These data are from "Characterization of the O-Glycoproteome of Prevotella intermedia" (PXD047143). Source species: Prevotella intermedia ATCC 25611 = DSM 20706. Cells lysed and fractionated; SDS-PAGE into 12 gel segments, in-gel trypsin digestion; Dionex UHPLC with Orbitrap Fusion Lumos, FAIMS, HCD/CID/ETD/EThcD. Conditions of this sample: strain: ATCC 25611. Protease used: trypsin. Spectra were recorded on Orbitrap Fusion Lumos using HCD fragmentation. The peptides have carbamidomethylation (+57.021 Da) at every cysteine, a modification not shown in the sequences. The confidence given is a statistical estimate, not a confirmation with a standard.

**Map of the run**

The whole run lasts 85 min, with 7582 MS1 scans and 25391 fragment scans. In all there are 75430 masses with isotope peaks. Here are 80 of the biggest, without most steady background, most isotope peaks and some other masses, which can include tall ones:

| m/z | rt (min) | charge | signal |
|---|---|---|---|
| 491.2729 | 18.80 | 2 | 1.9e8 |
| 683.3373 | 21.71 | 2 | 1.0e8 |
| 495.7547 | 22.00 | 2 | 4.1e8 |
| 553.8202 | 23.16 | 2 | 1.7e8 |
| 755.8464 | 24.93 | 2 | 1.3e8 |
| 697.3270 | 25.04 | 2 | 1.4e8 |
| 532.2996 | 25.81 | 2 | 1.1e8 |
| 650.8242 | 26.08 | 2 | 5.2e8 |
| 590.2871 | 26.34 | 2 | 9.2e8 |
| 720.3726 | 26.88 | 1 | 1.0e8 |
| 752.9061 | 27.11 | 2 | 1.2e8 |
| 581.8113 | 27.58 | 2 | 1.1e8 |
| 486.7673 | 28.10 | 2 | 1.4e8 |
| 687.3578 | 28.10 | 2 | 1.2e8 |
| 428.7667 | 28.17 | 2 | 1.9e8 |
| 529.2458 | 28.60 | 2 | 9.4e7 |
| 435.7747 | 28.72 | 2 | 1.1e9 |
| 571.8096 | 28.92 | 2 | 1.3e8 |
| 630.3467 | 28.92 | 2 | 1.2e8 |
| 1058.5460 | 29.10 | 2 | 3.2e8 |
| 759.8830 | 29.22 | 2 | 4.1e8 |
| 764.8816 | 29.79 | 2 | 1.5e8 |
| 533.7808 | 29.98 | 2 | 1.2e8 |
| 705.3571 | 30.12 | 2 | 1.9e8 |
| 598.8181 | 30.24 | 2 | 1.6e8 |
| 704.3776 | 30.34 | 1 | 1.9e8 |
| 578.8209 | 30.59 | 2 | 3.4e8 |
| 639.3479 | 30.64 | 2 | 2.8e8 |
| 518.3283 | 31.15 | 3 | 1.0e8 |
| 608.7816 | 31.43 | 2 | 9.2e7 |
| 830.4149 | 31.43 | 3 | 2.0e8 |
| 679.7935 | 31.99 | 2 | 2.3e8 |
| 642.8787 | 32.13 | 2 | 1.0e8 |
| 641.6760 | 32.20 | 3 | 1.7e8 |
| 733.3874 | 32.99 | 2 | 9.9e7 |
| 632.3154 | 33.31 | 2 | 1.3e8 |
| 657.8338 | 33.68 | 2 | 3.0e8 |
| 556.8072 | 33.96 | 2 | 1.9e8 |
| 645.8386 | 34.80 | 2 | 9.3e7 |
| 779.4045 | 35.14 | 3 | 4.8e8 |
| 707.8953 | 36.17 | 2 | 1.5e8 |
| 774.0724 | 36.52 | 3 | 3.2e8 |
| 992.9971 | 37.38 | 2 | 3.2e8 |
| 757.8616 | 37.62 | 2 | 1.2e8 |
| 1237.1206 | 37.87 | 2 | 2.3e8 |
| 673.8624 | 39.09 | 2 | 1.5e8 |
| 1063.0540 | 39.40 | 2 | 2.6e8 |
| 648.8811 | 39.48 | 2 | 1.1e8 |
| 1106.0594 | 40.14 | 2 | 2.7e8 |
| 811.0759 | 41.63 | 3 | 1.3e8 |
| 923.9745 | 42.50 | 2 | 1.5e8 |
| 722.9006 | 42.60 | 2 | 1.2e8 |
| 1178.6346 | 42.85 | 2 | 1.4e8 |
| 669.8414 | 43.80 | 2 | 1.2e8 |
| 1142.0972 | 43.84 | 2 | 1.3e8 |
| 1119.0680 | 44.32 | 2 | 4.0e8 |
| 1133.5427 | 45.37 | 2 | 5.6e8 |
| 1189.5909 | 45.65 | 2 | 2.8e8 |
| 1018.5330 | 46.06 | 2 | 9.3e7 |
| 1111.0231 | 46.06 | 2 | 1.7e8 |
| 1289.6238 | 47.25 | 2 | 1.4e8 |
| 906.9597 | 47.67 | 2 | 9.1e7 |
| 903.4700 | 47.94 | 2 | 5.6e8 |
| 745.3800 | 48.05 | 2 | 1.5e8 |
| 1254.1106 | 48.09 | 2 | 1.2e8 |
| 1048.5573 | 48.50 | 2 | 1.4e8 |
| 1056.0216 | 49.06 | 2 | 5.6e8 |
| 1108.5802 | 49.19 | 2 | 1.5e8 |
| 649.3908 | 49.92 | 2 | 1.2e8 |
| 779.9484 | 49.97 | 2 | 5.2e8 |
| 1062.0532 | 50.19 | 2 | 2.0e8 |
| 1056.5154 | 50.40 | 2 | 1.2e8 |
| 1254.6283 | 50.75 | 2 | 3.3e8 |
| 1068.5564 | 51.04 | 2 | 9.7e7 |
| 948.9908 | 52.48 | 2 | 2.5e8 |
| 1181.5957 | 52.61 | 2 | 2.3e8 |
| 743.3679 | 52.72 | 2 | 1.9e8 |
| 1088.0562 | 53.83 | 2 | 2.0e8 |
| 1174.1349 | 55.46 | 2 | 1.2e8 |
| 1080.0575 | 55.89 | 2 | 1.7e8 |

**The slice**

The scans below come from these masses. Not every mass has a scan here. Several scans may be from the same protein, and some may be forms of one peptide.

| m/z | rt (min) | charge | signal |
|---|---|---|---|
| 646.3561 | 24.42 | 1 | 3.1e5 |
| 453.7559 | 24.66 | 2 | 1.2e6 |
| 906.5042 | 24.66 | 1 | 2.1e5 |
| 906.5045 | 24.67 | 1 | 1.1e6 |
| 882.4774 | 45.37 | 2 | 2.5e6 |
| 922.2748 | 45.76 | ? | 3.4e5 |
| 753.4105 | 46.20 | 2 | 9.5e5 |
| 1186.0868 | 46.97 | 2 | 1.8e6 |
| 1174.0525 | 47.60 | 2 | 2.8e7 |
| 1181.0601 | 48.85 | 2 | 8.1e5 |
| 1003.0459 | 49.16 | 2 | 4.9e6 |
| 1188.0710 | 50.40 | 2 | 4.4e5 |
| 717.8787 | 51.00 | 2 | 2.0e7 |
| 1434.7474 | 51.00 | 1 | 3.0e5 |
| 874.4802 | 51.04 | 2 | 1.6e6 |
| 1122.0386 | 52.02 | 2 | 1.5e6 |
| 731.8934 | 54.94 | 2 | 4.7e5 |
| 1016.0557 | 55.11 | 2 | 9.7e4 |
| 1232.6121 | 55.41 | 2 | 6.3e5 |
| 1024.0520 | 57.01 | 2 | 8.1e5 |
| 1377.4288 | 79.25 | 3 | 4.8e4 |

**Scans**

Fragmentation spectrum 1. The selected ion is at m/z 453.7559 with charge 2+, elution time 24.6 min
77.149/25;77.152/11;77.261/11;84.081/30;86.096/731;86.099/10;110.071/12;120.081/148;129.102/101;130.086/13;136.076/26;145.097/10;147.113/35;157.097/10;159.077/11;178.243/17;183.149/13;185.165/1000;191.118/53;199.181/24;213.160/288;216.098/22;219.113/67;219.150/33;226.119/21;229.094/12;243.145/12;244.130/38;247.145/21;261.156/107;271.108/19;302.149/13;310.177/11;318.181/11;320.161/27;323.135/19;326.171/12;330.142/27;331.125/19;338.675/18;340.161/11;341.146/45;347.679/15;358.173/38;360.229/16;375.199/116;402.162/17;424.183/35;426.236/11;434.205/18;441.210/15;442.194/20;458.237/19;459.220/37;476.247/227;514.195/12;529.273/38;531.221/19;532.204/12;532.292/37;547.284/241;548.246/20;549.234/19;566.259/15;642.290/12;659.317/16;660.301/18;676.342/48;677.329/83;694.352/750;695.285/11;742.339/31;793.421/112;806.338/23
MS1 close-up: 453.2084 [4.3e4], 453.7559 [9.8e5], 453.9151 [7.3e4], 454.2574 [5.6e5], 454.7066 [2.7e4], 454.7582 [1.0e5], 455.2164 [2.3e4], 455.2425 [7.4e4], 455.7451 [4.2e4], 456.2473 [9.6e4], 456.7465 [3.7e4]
Peaks accounted for:
a2	185.165
y6	694.352
imm. L/I	86.096
b2	213.160
y5	547.284
y4	476.247
imm. F	120.081
y3	375.199
y7	793.421
y2	261.156
y1-H2O	129.102
y6-NH3	677.329
internal-FA	219.113
internal-FA-CO	191.118
y6-H2O	676.342
y5-H2O	529.273
y3-NH3	358.173
y2-NH3	244.130
y4-NH3	459.220
y1	147.113
internal-VF-CO	219.150
imm. K-NH3	84.081
internal-TNN	330.142
internal-FAT	320.161
internal-TN	216.098
internal-VF	247.145
y4-H2O	458.237
internal-FATN	434.205
y6-H2O²⁺	338.675
b3	360.229
y6²⁺	347.679
internal-FAT-H2O	302.149
y1-NH3	130.086
internal-NN	229.094
y2-H2O	243.145
internal-VFA	318.181
Leading candidate: IVFATNNK
Confidence: 99%

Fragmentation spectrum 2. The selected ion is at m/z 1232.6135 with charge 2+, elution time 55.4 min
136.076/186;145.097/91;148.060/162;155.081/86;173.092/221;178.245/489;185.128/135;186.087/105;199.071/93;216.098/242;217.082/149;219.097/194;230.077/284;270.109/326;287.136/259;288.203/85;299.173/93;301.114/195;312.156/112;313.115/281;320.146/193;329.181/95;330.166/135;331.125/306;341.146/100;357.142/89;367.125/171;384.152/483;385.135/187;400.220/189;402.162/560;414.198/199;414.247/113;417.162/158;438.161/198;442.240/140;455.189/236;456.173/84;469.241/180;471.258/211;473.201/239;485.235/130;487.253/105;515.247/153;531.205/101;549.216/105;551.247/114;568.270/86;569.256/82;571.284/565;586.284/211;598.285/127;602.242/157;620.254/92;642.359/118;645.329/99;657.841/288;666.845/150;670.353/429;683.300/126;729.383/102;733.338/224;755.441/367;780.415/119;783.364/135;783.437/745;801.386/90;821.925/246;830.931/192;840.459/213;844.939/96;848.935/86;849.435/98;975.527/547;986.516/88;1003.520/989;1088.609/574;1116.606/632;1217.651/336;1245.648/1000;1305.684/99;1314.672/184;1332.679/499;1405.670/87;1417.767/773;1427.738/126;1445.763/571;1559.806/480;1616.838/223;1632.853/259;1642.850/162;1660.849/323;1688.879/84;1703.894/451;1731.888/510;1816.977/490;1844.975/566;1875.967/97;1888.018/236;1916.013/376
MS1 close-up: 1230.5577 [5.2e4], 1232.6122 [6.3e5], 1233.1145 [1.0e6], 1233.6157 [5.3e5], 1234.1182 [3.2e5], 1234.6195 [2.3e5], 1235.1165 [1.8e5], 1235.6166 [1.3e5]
Peaks accounted for:
b11	1245.648
b9	1003.520
a13	1417.767
b7	783.437
b10	1116.606
a10	1088.609
b13	1445.763
b17	1844.975
b5	571.284
internal-ANDT	402.162
a9	975.527
b16	1731.888
b12	1332.679
a17	1816.977
b14	1559.806
a16	1703.894
b6	670.353
b18	1916.013
a7	755.441
a11	1217.651
b15	1660.849
internal-NDT	331.125
b12-H2O²⁺	657.841
internal-ND	230.077
internal-NDT-H2O	313.115
a15	1632.853
internal-NTA	287.136
b15-H2O²⁺	821.925
internal-NT	216.098
a18	1888.018
y7	733.338
internal-TA	173.092
b8	840.459
internal-LAND	414.198
internal-AND	301.114
y2	219.097
y3	320.146
b15²⁺	830.931
internal-INTA	400.220
imm. Y	136.076
b12-H2O	1314.672
y1	148.060
b15-H2O	1642.850
y4-H2O	417.162
y6-H2O	602.242
b12²⁺	666.845
internal-ES	217.082
b4	442.240
internal-AL	185.128
internal-IES	330.166
a6	642.359
a4	414.247
internal-IES-H2O	312.156
y5	549.216
internal-AN	186.087
y5-H2O	531.205
internal-INT	329.181
internal-ES-H2O	199.071
internal-LAN	299.173
y6	620.254
internal-TA-CO	145.097
internal-TA-H2O	155.081
Leading candidate: VGREEVLGYIESINTALANDTAE
Confidence: 99%

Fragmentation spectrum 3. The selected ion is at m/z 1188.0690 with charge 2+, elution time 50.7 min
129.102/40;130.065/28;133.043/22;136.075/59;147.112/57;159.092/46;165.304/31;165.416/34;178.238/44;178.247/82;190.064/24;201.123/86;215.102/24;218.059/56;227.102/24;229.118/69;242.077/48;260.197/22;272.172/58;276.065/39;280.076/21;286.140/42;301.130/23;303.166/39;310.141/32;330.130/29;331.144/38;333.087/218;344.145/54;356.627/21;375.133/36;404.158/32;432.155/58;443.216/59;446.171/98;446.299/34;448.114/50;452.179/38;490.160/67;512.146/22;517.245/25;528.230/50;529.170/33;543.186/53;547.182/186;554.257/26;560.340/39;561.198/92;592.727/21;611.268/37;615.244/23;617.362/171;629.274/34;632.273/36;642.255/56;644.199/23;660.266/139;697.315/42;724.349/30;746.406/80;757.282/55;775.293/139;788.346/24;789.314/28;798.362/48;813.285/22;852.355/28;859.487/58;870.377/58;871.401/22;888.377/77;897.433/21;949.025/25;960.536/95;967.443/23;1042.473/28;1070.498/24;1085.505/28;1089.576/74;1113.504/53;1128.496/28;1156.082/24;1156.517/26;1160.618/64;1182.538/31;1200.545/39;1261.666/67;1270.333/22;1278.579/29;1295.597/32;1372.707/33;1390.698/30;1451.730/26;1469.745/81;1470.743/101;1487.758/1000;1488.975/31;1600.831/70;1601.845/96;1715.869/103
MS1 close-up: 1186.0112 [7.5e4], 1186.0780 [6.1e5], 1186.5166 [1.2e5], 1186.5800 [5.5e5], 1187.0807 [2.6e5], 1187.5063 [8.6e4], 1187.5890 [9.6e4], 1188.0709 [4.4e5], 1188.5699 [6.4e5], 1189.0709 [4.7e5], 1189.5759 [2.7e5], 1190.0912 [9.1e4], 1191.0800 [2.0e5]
Peaks accounted for: -
Leading candidate: not identified

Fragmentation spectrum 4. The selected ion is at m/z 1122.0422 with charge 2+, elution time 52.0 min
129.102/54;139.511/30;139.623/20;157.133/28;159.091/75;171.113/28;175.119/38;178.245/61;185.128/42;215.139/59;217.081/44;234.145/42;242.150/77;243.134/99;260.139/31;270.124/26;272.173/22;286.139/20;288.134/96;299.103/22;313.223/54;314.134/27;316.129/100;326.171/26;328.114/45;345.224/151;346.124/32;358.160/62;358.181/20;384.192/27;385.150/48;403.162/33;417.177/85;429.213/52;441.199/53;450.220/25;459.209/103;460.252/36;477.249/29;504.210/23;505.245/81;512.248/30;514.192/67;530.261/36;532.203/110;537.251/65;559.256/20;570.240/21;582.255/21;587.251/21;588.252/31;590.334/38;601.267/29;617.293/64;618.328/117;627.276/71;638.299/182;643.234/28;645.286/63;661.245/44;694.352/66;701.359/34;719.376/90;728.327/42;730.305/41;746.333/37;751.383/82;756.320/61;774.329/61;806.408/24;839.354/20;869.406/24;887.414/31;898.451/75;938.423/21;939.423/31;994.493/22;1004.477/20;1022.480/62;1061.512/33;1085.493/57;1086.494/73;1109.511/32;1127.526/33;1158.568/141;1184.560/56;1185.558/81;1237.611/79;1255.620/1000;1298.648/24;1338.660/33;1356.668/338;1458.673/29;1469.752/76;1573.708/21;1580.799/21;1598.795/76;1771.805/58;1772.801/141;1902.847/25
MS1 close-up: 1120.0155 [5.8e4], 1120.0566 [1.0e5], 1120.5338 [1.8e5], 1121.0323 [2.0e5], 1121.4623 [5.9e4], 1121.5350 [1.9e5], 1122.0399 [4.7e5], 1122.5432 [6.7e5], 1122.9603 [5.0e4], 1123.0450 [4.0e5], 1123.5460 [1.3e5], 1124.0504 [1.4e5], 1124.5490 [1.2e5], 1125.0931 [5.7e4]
Peaks accounted for:
y11	1255.620
y12	1356.668
y6	638.299
y10	1158.568
internal-PPYFI	618.328
internal-EDTW	532.203
b4	459.209
internal-WE	316.129
b2	243.134
internal-TW	288.134
internal-PPYFIT	719.376
internal-TWE	417.177
y7	751.383
internal-PPYF	505.245
y11-H2O	1237.611
y14	1598.795
y13	1469.752
imm. W	159.091
y8	898.451
b5-H2O	627.276
y5	537.251
a5	617.293
b5	645.286
b3	358.160
b6	774.329
b6-H2O	756.320
a2	215.139
y1-H2O	129.102
b4-H2O	441.199
internal-WEI	429.213
internal-DTW-H2O	385.150
internal-EDT-H2O	328.114
internal-DT	217.081
y2	234.145
a6	746.333
internal-TWEI	530.261
internal-DTW	403.162
y9	1061.512
y12-H2O	1338.660
internal-EDT	346.124
internal-TW-CO	260.139
b7	887.414
internal-TW-H2O	270.124
y4	450.220
b7-H2O	869.406
Leading candidate: LEDTWEITPPYFITSSESK
Confidence: 99%

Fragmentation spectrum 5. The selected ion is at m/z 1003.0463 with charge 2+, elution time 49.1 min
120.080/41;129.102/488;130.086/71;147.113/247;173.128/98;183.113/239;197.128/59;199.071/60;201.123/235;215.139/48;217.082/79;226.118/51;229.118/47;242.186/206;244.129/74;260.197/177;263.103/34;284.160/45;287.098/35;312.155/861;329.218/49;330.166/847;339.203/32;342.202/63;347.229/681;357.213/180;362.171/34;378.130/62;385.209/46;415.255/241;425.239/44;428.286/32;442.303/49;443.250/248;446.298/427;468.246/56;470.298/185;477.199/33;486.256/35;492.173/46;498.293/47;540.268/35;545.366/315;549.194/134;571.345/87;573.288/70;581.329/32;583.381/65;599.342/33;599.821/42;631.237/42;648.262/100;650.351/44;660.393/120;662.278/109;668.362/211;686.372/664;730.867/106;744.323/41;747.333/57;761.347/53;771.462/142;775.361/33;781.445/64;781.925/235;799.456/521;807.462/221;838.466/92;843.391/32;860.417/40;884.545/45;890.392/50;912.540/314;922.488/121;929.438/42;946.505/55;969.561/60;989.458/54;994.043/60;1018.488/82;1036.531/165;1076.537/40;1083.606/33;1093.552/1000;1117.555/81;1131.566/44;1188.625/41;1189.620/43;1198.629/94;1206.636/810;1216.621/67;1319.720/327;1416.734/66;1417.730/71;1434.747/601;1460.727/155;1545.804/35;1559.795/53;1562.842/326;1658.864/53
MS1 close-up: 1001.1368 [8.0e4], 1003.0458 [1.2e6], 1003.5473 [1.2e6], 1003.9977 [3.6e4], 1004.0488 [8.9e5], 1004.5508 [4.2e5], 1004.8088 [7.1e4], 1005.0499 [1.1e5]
Peaks accounted for:
y10	1093.552
b3-H2O	312.155
b3	330.166
y11	1206.636
y3	347.229
b6	686.372
y13	1434.747
b7	799.456
y1-H2O	129.102
y4	446.298
y12	1319.720
y14	1562.842
y5	545.366
b8	912.540
b4	443.250
y1	147.113
a4	415.255
b2-H2O	183.113
b2	201.123
y14²⁺	781.925
y7	807.462
b6-H2O	668.362
y2-H2O	242.186
internal-IKDI	470.298
internal-IKD	357.213
y2	260.197
y9	1036.531
b13	1460.727
a7	771.462
y8	922.488
y6	660.393
b13²⁺	730.867
a2	173.128
b11	1198.629
y15²⁺	838.466
b5	571.345
internal-SE	217.082
internal-KD	244.129
y13-NH3	1417.730
y1-NH3	130.086
y13-H2O	1416.734
b7-H2O	781.445
internal-DIL	342.202
internal-DFD	378.130
b9	969.561
internal-SE-H2O	199.071
precursor-H2O²⁺	994.043
y17²⁺	946.505
b14	1559.795
b15	1658.864
y3-H2O	329.218
internal-DI	229.118
internal-NDFD	492.173
a8	884.545
b4-H2O	425.239
y11-NH3	1189.620
b11²⁺	599.821
y11-H2O	1188.625
imm. F	120.080
internal-GND	287.098
internal-EIKD	486.256
y14-NH3	1545.804
internal-FDV	362.171
internal-DF	263.103
b10	1083.606
internal-DFDV	477.199
y4-H2O	428.286
Leading candidate: LSEIKDILGNDFDVVSLK
Confidence: 99%

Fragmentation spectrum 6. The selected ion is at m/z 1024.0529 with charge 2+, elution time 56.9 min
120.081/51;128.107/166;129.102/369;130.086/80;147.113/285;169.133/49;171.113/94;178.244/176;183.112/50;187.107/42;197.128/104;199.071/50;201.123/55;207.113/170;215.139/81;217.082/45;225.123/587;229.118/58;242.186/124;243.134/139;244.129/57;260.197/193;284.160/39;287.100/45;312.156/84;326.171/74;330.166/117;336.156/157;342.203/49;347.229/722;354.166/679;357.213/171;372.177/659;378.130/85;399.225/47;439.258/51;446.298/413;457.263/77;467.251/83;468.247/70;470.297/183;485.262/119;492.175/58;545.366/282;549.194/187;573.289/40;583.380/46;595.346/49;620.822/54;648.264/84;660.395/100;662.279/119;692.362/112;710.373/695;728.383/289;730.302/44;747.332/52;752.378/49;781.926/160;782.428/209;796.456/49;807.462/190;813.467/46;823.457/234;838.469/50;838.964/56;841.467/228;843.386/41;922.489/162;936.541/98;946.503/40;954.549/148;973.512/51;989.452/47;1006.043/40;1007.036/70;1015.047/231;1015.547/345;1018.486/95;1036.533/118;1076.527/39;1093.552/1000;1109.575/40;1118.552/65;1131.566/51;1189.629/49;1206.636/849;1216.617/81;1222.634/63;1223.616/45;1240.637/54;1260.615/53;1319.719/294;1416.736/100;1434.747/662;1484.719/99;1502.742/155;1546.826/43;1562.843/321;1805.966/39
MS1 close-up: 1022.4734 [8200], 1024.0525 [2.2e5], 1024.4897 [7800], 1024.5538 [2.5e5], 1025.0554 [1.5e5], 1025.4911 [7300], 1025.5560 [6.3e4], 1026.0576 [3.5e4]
Against scan 5, the neutral mass is about 42.01 Da heavier. Recurring here: that scan's y10, y11, y12, y13, y14, y14²⁺, y15²⁺ and y17²⁺. Shifted by that mass: that scan's b2 to 243.134, b3 to 372.177, b4 to 485.262, b6 to 728.383, b7 to 841.467.
Peaks accounted for:
y10	1093.552
y11	1206.636
y3	347.229
b6-H2O	710.373
b3-H2O	354.166
y13	1434.747
b3	372.177
b2-H2O	225.123
y4	446.298
y1-H2O	129.102
precursor-NH3²⁺	1015.547
y14	1562.843
y12	1319.719
b6	728.383
y1	147.113
y5	545.366
b7-H2O	823.457
precursor-H2O²⁺	1015.047
b7	841.467
y14²⁺+i	782.428
y2	260.197
y7	807.462
internal-IKDI	470.297
internal-IKD	357.213
a1	128.107
y8	922.489
y14²⁺	781.926
b13	1502.742
b8	954.549
b2	243.134
y2-H2O	242.186
b4	485.262
y9	1036.533
internal-SEI	330.166
y13-H2O	1416.736
y6	660.395
b13-H2O	1484.719
b8-H2O	936.541
internal-LG	171.113
internal-DFD	378.130
internal-SEI-H2O	312.156
b4-H2O	467.251
a2	215.139
y1-NH3	130.086
a4	457.263
b11-H2O	1222.634
internal-DI	229.118
internal-NDFD	492.175
internal-KD	244.129
y15²⁺+i	838.964
internal-SL	201.123
b11²⁺	620.822
b11	1240.637
imm. F	120.081
internal-SE-H2O	199.071
y15²⁺	838.469
internal-SL-H2O	183.112
internal-DIL	342.203
b5-H2O	595.346
internal-DILG	399.225
a7	813.467
internal-SE	217.082
b11-NH3	1223.616
internal-GND	287.100
internal-VS	187.107
y17²⁺	946.503
y10-NH3	1076.527
Leading candidate: (ac)-LSEIKDILGNDFDVVSLK
Confidence: 90%

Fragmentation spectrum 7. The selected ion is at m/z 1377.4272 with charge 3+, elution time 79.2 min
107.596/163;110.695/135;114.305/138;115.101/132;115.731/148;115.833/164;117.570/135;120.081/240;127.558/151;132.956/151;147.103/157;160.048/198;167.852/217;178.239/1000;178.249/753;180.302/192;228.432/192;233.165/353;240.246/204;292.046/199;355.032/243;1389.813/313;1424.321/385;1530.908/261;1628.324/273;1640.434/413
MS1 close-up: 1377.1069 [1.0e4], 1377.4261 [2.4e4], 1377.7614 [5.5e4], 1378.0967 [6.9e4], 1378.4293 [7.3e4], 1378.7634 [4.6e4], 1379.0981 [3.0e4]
Peaks accounted for: -
Leading candidate: no confident match

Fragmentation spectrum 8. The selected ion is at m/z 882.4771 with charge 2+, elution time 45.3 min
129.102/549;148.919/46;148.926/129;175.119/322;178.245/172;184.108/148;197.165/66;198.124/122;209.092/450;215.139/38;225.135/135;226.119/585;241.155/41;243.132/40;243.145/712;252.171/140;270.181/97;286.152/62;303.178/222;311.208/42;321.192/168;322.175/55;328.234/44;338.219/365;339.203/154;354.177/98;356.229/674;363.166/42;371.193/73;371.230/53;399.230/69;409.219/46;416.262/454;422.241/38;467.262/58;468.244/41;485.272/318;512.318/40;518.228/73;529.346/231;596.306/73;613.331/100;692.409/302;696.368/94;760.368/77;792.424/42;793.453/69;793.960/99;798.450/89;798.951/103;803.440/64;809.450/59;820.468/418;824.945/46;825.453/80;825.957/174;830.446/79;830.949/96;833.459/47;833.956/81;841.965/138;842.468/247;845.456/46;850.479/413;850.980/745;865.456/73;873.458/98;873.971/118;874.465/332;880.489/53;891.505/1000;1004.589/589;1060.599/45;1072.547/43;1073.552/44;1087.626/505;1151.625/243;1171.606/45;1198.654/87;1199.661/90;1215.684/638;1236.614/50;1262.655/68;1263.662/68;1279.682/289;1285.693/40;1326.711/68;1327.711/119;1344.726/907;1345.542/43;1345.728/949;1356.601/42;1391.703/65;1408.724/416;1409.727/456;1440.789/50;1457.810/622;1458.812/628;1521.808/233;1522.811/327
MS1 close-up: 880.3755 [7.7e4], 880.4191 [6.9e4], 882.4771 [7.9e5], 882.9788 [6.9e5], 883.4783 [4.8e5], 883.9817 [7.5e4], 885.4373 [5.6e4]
Peaks accounted for:
y7	891.505
y11-CH4SO+i	1345.728
y11-CH4SO	1344.726
precursor-CH4SO²⁺+i	850.980
b2	243.145
b3	356.229
y10-CH4SO	1215.684
y12-CH4SO+i	1458.812
y12-CH4SO	1457.810
y8	1004.589
b2-NH3	226.119
y9-CH4SO	1087.626
y11+i	1409.727
y3	416.262
y6	820.468
y11	1408.724
precursor-CH4SO²⁺	850.479
b3-H2O	338.219
y12+i	1522.811
y1	175.119
b4	485.272
y5	692.409
y10	1279.682
y9	1151.625
y12	1521.808
y4	529.346
y2	303.178
b3-NH3	339.203
b2-H2O	225.135
precursor-NH3²⁺	873.971
b5	613.331
y13-CH4SO²⁺+i	793.960
b7	873.458
b6-CH4SO	696.368
y13²⁺	825.453
b6	760.368
internal-LEQ	371.193
b5-NH3	596.306
internal-LEQM(ox)	518.228
y13-CH4SO²⁺	793.453
y10-NH3+i	1263.662
y10-NH3	1262.655
y11-NH3	1391.703
y6-NH3	803.440
y2-NH3	286.152
b7-CH4SO	809.450
b4-H2O	467.262
b8-CH4SO	880.489
internal-KLE	371.230
a7	845.456
b10-CH4SO	1171.606
b9+i	1073.552
a3	328.234
b9	1072.547
internal-AQY	363.166
b4-NH3	468.244
y4-NH3	512.318
internal-LE	243.132
internal-LE-CO	215.139
Leading candidate: NKLEQM(ox)IAQYILQR
Confidence: 99%

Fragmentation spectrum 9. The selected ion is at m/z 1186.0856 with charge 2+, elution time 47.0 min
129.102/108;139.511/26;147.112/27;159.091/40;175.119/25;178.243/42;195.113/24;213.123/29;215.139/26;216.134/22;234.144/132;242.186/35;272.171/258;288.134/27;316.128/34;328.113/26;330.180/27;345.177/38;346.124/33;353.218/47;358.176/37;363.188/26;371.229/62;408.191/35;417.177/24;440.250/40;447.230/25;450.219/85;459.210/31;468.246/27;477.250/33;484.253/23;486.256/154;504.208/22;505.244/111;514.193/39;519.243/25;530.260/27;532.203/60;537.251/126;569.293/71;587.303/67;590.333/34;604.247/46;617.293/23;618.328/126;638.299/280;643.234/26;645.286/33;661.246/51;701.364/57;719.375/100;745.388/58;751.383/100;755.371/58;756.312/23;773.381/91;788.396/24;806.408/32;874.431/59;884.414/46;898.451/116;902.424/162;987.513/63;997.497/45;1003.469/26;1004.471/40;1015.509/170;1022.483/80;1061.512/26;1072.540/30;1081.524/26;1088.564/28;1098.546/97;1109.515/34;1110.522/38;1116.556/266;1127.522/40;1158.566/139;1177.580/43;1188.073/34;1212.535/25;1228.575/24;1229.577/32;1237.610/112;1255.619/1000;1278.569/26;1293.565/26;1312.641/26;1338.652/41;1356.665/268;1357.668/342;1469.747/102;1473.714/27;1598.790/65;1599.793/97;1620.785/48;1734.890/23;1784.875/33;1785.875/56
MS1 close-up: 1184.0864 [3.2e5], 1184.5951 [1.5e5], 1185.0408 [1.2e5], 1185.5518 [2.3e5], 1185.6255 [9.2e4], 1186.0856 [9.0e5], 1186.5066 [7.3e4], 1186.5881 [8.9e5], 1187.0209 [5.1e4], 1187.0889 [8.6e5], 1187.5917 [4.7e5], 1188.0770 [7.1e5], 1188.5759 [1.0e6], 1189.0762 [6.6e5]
Relative to scan 4, the neutral mass is about 128.09 Da heavier. Shared peaks include scan 4's y7, y8, y9, y10, y11, y12, y13 and y14. Shifted by that mass: that scan's b2 to 371.229 (b3 here), b3 to 486.256 (b4 here), b4 to 587.303 (b5 here), b5 to 773.381 (b6 here), b6 to 902.424 (b7 here).
Peaks accounted for:
y11	1255.619
y12+i	1357.668
y6	638.299
y12	1356.665
b9	1116.556
b8	1015.509
b7	902.424
b4	486.256
y10	1158.566
y2	234.144
internal-PPYFI	618.328
y5	537.251
y8	898.451
y11-H2O	1237.610
internal-PPYF	505.244
y1-H2O	129.102
y13	1469.747
internal-PPYFIT	719.375
y7	751.383
y14+i	1599.793
b9-H2O	1098.546
b6	773.381
y4	450.219
b5-H2O	569.293
b5	587.303
y14	1598.790
a8	987.513
b3	371.229
internal-EDTW	532.203
a7	874.431
b6-H2O	755.371
a6	745.388
y15+i	1785.875
b13	1620.785
b3-H2O	353.218
b7-H2O	884.414
b8-H2O	997.497
precursor-NH3²⁺	1177.580
y12-H2O	1338.652
imm. W	159.091
y3-H2O	345.177
internal-PPY	358.176
internal-PYF	408.191
b2	242.186
internal-WE	316.128
y15	1784.875
internal-EDT	346.124
internal-LEDT	459.210
a9	1088.564
internal-TW	288.134
b4-H2O	468.246
y1	147.112
b12	1473.714
internal-TWEI	530.260
internal-IT	215.139
y3	363.188
internal-EDT-H2O	328.113
y9	1061.512
y5-H2O	519.243
internal-TWE	417.177
internal-PP	195.113
y2-H2O	216.134
Leading candidate: KLEDTWEITPPYFITSSESK
Confidence: 99%

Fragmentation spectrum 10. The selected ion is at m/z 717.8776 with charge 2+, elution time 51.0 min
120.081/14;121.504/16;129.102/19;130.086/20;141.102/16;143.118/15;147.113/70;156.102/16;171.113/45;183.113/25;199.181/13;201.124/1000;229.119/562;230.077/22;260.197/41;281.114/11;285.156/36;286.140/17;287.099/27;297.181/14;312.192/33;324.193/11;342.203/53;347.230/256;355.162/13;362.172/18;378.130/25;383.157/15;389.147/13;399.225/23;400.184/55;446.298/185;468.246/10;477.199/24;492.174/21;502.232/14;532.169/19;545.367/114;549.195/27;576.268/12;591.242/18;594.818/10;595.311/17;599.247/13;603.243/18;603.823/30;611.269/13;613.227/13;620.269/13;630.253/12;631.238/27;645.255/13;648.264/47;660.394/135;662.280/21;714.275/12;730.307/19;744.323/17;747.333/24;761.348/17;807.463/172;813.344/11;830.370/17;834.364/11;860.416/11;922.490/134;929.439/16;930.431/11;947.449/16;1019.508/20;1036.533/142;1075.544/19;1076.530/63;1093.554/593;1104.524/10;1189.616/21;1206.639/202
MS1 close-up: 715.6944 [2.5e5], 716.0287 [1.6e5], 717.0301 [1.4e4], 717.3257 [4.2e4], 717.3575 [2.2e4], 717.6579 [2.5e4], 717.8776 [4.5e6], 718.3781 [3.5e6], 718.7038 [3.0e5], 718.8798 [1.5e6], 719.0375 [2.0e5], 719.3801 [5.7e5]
Compared with scan 5, this peptide measures about 570.34 Da lighter. Shared peaks include scan 5's y4, y5, y6, y7, y8, y9, y10 and y11. Moved by the same mass: scan 5's b7 to 229.119 (b2 here), b8 to 342.203 (b3 here), b9 to 399.225 (b4 here).
Peaks accounted for:
a2	201.124
y10	1093.554
b2	229.119
y3	347.230
y11	1206.639
y4	446.298
y7	807.463
y9	1036.533
y6	660.394
y8	922.490
y5	545.367
y1	147.113
y10-NH3	1076.530
internal-LGND	400.184
b3	342.203
internal-LG	171.113
y2	260.197
internal-LGN	285.156
y11²⁺	603.823
internal-GND	287.099
internal-DFD	378.130
internal-DFDV	477.199
b4	399.225
internal-ND	230.077
y11-NH3	1189.616
internal-NDFD	492.174
y1-NH3	130.086
y9-NH3	1019.508
y1-H2O	129.102
y10-H2O	1075.544
internal-FDV	362.172
y11-NH3²⁺	595.311
internal-LG-CO	143.118
imm. F	120.081
b6-NH3	611.269
b3-H2O	324.193
y11-H2O²⁺	594.818
Leading candidate: DILGNDFDVVSLK
Confidence: 99%

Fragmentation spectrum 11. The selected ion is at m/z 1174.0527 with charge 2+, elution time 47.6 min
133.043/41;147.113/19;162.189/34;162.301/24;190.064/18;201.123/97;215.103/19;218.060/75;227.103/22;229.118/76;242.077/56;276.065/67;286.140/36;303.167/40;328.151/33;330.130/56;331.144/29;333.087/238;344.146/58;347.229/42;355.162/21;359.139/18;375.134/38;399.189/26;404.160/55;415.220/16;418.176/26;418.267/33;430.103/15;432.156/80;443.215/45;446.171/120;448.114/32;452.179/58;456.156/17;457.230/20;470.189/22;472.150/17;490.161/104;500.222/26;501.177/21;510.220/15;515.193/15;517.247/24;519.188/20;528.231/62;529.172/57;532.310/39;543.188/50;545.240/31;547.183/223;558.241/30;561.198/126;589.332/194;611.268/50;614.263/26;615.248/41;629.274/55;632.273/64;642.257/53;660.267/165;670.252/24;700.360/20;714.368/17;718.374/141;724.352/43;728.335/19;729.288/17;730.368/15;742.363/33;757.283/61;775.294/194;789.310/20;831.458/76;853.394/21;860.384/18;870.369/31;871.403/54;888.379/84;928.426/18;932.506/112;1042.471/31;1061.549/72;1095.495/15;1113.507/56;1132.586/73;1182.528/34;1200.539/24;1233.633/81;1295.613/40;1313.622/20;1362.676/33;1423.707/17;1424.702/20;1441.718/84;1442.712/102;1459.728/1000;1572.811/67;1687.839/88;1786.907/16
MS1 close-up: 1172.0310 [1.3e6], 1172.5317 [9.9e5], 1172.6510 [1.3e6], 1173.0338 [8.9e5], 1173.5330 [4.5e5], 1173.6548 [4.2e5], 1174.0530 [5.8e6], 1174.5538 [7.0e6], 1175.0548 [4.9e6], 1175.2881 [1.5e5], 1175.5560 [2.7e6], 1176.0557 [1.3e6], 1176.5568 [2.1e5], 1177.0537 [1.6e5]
Peaks accounted for:
y14	1459.728
internal-GCD	333.087
b7	775.294
y6	589.332
b6	660.267
y7	718.374
b5	561.198
b4	446.171
y9	932.506
internal-CDVD	490.161
y14-NH3	1442.712
a2	201.123
y16	1687.839
y14-H2O	1441.718
b8	888.379
y12	1233.633
internal-GCDV	432.156
b2	229.118
y8	831.458
internal-GC	218.060
y11	1132.586
y10	1061.549
y15	1572.811
internal-CD	276.065
a6	632.273
internal-PETAE	528.231
b7-H2O	757.283
internal-DVD	330.130
internal-PETAET	629.274
b6-H2O	642.257
b5-H2O	543.188
internal-DVDI	443.215
y3	347.229
imm. C(cam)	133.043
y5	532.310
internal-CDV	375.134
b3	286.140
y4	418.267
y13	1362.676
internal-PET	328.151
b8-H2O	870.369
internal-IGC	331.144
a4	418.176
internal-PETA	399.189
internal-PE	227.103
y7-H2O	700.360
internal-DV	215.103
y1	147.113
internal-GC-CO	190.064
a8	860.384
y17	1786.907
internal-AETL	415.220
y14²⁺	730.368
Leading candidate: DIGCDVDIPETAETLEGNASIK
Confidence: 99%

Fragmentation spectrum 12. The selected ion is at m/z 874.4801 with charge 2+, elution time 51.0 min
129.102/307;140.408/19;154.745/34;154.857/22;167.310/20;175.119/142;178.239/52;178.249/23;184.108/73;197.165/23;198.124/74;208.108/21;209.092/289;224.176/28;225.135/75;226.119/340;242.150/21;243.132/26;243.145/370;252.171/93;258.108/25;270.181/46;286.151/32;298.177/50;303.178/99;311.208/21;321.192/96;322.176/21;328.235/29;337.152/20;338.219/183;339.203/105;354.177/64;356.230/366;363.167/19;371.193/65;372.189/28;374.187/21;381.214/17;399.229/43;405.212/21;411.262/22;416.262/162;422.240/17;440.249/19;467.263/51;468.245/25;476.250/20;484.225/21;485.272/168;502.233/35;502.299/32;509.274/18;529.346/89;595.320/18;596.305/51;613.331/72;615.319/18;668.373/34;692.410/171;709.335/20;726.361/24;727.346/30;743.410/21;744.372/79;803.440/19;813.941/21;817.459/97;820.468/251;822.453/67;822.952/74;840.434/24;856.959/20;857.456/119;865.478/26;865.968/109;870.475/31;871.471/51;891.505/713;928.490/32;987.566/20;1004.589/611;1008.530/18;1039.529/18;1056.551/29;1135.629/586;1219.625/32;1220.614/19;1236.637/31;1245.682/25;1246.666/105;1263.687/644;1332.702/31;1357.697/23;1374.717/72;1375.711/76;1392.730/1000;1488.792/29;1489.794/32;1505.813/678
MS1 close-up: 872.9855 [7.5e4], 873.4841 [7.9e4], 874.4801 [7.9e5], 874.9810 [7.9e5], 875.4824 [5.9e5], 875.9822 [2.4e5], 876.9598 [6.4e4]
Compared with scan 8, this peptide measures about 15.99 Da lighter. The peaks in common include that scan's y1, y2, y3, y4, y5, y6, y7 and y8. Shifted by that mass: that scan's b6 to 744.372, b7 to 857.456, b9 to 1056.551, y9 to 1135.629, y10 to 1263.687.
Peaks accounted for:
y11	1392.730
y7	891.505
y12	1505.813
y10	1263.687
y8	1004.589
y9	1135.629
b2	243.145
b3	356.230
b2-NH3	226.119
y6	820.468
b3-H2O	338.219
y5	692.410
b4	485.272
y3	416.262
y1	175.119
b7	857.456
precursor-NH3²⁺	865.968
y10-NH3	1246.666
b3-NH3	339.203
y2	303.178
y13²⁺	817.459
y4	529.346
b6	744.372
y11-NH3	1375.711
b2-H2O	225.135
y11-H2O	1374.717
b5	613.331
internal-LEQ	371.193
b5-NH3	596.305
b4-H2O	467.263
internal-LEQM	502.233
b10	1219.625
y2-NH3	286.151
b8	928.490
y12-NH3+i	1489.794
b11	1332.702
b6-NH3	727.346
y12-NH3	1488.792
a3	328.235
b9	1056.551
internal-LE	243.132
precursor-H2O²⁺	865.478
internal-EQ	258.108
b4-NH3	468.245
b6-H2O	726.361
b7-NH3	840.434
internal-LQ	242.150
internal-QYI	405.212
internal-IAQY	476.250
y8-NH3	987.566
y6-NH3	803.440
internal-AQY	363.167
b9-NH3	1039.529
b5-H2O	595.320
Leading candidate: NKLEQMIAQYILQR
Confidence: 99%

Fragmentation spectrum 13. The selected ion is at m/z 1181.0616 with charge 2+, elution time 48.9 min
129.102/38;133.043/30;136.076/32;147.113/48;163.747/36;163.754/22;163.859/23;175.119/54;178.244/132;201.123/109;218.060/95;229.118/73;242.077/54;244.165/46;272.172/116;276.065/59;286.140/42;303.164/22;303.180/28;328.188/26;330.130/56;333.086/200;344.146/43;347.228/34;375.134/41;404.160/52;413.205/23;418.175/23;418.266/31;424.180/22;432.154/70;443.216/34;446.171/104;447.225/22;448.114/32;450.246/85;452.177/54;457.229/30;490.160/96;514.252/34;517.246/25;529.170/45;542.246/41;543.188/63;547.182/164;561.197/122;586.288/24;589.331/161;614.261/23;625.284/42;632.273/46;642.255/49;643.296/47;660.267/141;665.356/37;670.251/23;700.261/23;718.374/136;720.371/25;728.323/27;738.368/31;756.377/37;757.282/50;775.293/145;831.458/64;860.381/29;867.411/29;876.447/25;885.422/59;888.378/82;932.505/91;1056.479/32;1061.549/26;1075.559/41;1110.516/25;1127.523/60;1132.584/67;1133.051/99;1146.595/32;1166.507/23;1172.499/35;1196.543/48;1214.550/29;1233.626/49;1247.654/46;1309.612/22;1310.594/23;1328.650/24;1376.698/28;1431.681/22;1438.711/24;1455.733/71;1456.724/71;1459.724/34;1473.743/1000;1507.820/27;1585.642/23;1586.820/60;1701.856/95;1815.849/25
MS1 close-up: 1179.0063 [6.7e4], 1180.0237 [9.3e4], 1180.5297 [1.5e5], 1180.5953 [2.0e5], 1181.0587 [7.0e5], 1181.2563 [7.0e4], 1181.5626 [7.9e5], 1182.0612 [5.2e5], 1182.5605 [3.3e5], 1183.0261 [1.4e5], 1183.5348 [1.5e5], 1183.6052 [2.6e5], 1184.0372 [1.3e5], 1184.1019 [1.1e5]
Against scan 11, the neutral mass is about 14.02 Da heavier. The peaks in common include scan 11's y4, y6, y7, y8, y9, y10, y11 and y12. Shifted by that mass: that scan's y13 to 1376.698, y14 to 1473.743, y15 to 1586.820, y16 to 1701.856.
Peaks accounted for:
y14	1473.743
internal-GCD	333.086
y6	589.331
b7	775.293
b6	660.267
y7	718.374
b5	561.197
a2	201.123
b4	446.171
internal-CDVD	490.160
internal-GC	218.060
y16	1701.856
y9	932.505
b8	888.378
b2	229.118
y14-NH3	1456.724
y14-H2O	1455.733
internal-GCDV	432.154
y11	1132.584
y8	831.458
b5-H2O	543.188
y15	1586.820
internal-CD	276.065
internal-DVD	330.130
b7-H2O	757.282
b6-H2O	642.255
y12	1233.626
y1	147.113
internal-PE(me)TAET	643.296
a6	632.273
b3	286.140
internal-CDV	375.134
internal-PE(me)TAE	542.246
y1-H2O	129.102
internal-DVDI	443.216
y3	347.228
y4	418.266
imm. C(cam)	133.043
a8	860.381
y13	1376.698
internal-VDI	328.188
y10	1061.549
a4	418.175
internal-PE(me)TA	413.205
Leading candidate: DIGCDVDIPE(me)TAETLEGNASIK
Confidence: 60%
Lower-ranked matches: DIGCDVDIPETAE(me)TLEGNASIK (prob. 25%)

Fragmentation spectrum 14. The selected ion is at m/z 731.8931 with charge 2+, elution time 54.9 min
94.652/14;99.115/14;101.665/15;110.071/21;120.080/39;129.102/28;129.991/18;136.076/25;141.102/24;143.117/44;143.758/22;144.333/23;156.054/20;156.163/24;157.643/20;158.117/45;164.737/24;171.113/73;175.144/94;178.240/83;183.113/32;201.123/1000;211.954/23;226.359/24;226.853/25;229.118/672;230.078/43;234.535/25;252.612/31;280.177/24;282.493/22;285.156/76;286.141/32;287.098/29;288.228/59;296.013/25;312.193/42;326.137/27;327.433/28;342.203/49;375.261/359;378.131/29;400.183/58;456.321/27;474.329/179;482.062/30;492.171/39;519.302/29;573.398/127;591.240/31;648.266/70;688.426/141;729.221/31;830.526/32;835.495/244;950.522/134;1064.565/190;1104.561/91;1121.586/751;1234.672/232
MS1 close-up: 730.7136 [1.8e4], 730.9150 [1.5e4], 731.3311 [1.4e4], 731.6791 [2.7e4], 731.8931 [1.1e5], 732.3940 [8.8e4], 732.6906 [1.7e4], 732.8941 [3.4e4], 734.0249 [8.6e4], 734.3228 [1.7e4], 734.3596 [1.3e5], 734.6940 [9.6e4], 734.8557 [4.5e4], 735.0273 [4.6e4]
Peaks accounted for: -
Leading candidate: none found

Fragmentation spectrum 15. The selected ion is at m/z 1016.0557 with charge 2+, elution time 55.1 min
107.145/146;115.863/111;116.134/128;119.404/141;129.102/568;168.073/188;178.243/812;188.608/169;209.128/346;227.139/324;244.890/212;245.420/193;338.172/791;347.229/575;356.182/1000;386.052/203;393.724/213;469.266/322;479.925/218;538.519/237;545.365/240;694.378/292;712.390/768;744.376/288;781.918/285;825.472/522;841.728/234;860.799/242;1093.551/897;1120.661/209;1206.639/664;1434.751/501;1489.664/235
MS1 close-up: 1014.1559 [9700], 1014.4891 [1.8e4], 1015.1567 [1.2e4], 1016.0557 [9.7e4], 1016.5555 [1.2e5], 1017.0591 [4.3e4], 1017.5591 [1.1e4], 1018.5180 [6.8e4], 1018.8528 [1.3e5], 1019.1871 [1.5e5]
Relative to scan 5, the neutral mass is about 26.02 Da heavier. Recurring here: that scan's y3, y5, y10, y11, y13 and y14²⁺. Shifted by that mass: that scan's b2 to 227.139, b3 to 356.182, b4 to 469.266, b6 to 712.390, b7 to 825.472.
Peaks accounted for:
b3	356.182
y10	1093.551
b3-H2O	338.172
b6	712.390
y11	1206.639
y3	347.229
y1-H2O	129.102
b7	825.472
y13	1434.751
b2-H2O	209.128
b2	227.139
b4	469.266
b6-H2O	694.378
y14²⁺	781.918
y5	545.365
Leading candidate: (+26)-LSEIKDILGNDFDVVSLK
Confidence: 90%

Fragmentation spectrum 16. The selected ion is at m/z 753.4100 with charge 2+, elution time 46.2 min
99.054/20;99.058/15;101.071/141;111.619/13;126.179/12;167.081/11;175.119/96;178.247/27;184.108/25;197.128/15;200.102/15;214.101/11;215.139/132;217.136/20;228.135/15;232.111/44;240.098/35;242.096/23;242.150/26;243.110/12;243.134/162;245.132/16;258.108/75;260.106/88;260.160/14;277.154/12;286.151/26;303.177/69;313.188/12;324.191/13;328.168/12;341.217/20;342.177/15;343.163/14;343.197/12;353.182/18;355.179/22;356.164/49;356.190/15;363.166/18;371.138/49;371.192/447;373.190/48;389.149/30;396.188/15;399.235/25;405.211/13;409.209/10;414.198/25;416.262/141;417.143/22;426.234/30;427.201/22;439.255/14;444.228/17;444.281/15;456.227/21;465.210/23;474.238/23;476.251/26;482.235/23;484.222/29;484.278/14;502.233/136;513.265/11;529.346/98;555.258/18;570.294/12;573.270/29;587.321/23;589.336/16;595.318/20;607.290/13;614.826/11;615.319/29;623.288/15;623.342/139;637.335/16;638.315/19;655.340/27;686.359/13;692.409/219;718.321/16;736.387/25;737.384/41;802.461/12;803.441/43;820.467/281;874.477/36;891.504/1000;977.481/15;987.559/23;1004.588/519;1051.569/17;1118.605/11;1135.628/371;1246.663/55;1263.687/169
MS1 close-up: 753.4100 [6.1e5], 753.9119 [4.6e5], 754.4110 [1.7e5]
Compared with scan 12, this peptide measures about 242.14 Da lighter. The peaks in common include that scan's y3, y4, y5, y6, y7, y8, y9 and y10. Shifted by that mass: scan 12's b4 to 243.134 (b2 here), b5 to 371.192 (b3 here), b6 to 502.233 (b4 here), b7 to 615.319 (b5 here), b8 to 686.359 (b6 here).
Peaks accounted for:
y7	891.504
y8	1004.588
b3	371.192
y9	1135.628
y6	820.467
y5	692.409
y10	1263.687
b2	243.134
y3	416.262
imm. Q	101.071
b4	502.233
a2	215.139
y4	529.346
y1	175.119
internal-QM	260.106
internal-EQ	258.108
y2	303.177
y10-NH3	1246.663
internal-EQM-H2O	371.138
internal-QMI	373.190
internal-QM-CO	232.111
y6-NH3	803.441
y7-NH3	874.477
internal-EQ-H2O	240.098
internal-EQM	389.149
b4-H2O	484.222
b5	615.319
y2-NH3	286.151
internal-IAQY	476.251
internal-LQ	242.150
y3-NH3	399.235
a5	587.321
a4	474.238
y8-NH3	987.559
internal-MI-CO	217.136
internal-AQY	363.166
b3-H2O	353.182
internal-QMIA	444.228
internal-MI	245.132
b8	977.481
internal-AQ	200.102
internal-QYI	405.211
b6	686.359
internal-IAQ	313.188
internal-YI	277.154
a3	343.197
y9-NH3	1118.605
Leading candidate: LEQMIAQYILQR
Confidence: 99%

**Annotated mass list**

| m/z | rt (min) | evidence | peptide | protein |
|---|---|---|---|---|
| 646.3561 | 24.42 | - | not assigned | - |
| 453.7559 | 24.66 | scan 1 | IVFATNNK | dITP/XTP pyrophosphatase (A0A2G8IA84) |
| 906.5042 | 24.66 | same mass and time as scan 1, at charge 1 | IVFATNNK | dITP/XTP pyrophosphatase (A0A2G8IA84) |
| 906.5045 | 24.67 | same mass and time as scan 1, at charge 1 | IVFATNNK | dITP/XTP pyrophosphatase (A0A2G8IA84) |
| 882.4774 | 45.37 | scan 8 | NKLEQM(ox)IAQYILQR | engB |
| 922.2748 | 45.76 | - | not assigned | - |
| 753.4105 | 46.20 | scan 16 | LEQMIAQYILQR | engB |
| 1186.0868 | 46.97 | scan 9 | KLEDTWEITPPYFITSSESK | engB |
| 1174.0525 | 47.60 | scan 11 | DIGCDVDIPETAETLEGNASIK | dITP/XTP pyrophosphatase (A0A2G8IA84) |
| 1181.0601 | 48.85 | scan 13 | DIGCDVDIPE(me)TAETLEGNASIK (site uncertain) | dITP/XTP pyrophosphatase (A0A2G8IA84) |
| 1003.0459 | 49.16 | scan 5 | LSEIKDILGNDFDVVSLK | dITP/XTP pyrophosphatase (A0A2G8IA84) |
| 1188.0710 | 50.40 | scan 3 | not assigned | - |
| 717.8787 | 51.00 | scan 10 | DILGNDFDVVSLK | dITP/XTP pyrophosphatase (A0A2G8IA84) |
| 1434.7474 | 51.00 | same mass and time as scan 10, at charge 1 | DILGNDFDVVSLK | dITP/XTP pyrophosphatase (A0A2G8IA84) |
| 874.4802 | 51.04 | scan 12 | NKLEQMIAQYILQR | engB |
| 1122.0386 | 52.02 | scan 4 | LEDTWEITPPYFITSSESK | engB |
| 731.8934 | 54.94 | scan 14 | not assigned | - |
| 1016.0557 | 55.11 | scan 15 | (+26)-LSEIKDILGNDFDVVSLK | dITP/XTP pyrophosphatase (A0A2G8IA84) |
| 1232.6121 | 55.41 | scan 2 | VGREEVLGYIESINTALANDTAE | engB |
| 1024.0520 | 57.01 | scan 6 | (ac)-LSEIKDILGNDFDVVSLK | dITP/XTP pyrophosphatase (A0A2G8IA84) |
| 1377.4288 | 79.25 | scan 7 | not assigned | - |

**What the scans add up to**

- Scans 1, 5, 6, 10, 11, 13 and 15: 4 peptides of dITP/XTP pyrophosphatase (CTI18_02915, A0A2G8IA84). These scans cover residues 3-10 and 13-52 of its 192 residues.
- Scans 2, 4, 8, 9, 12 and 16: 5 peptides of Probable GTP-binding protein EngB (engB, A0A2D3LMQ0). These scans cover residues 90-103 and 162-204 of its 204 residues.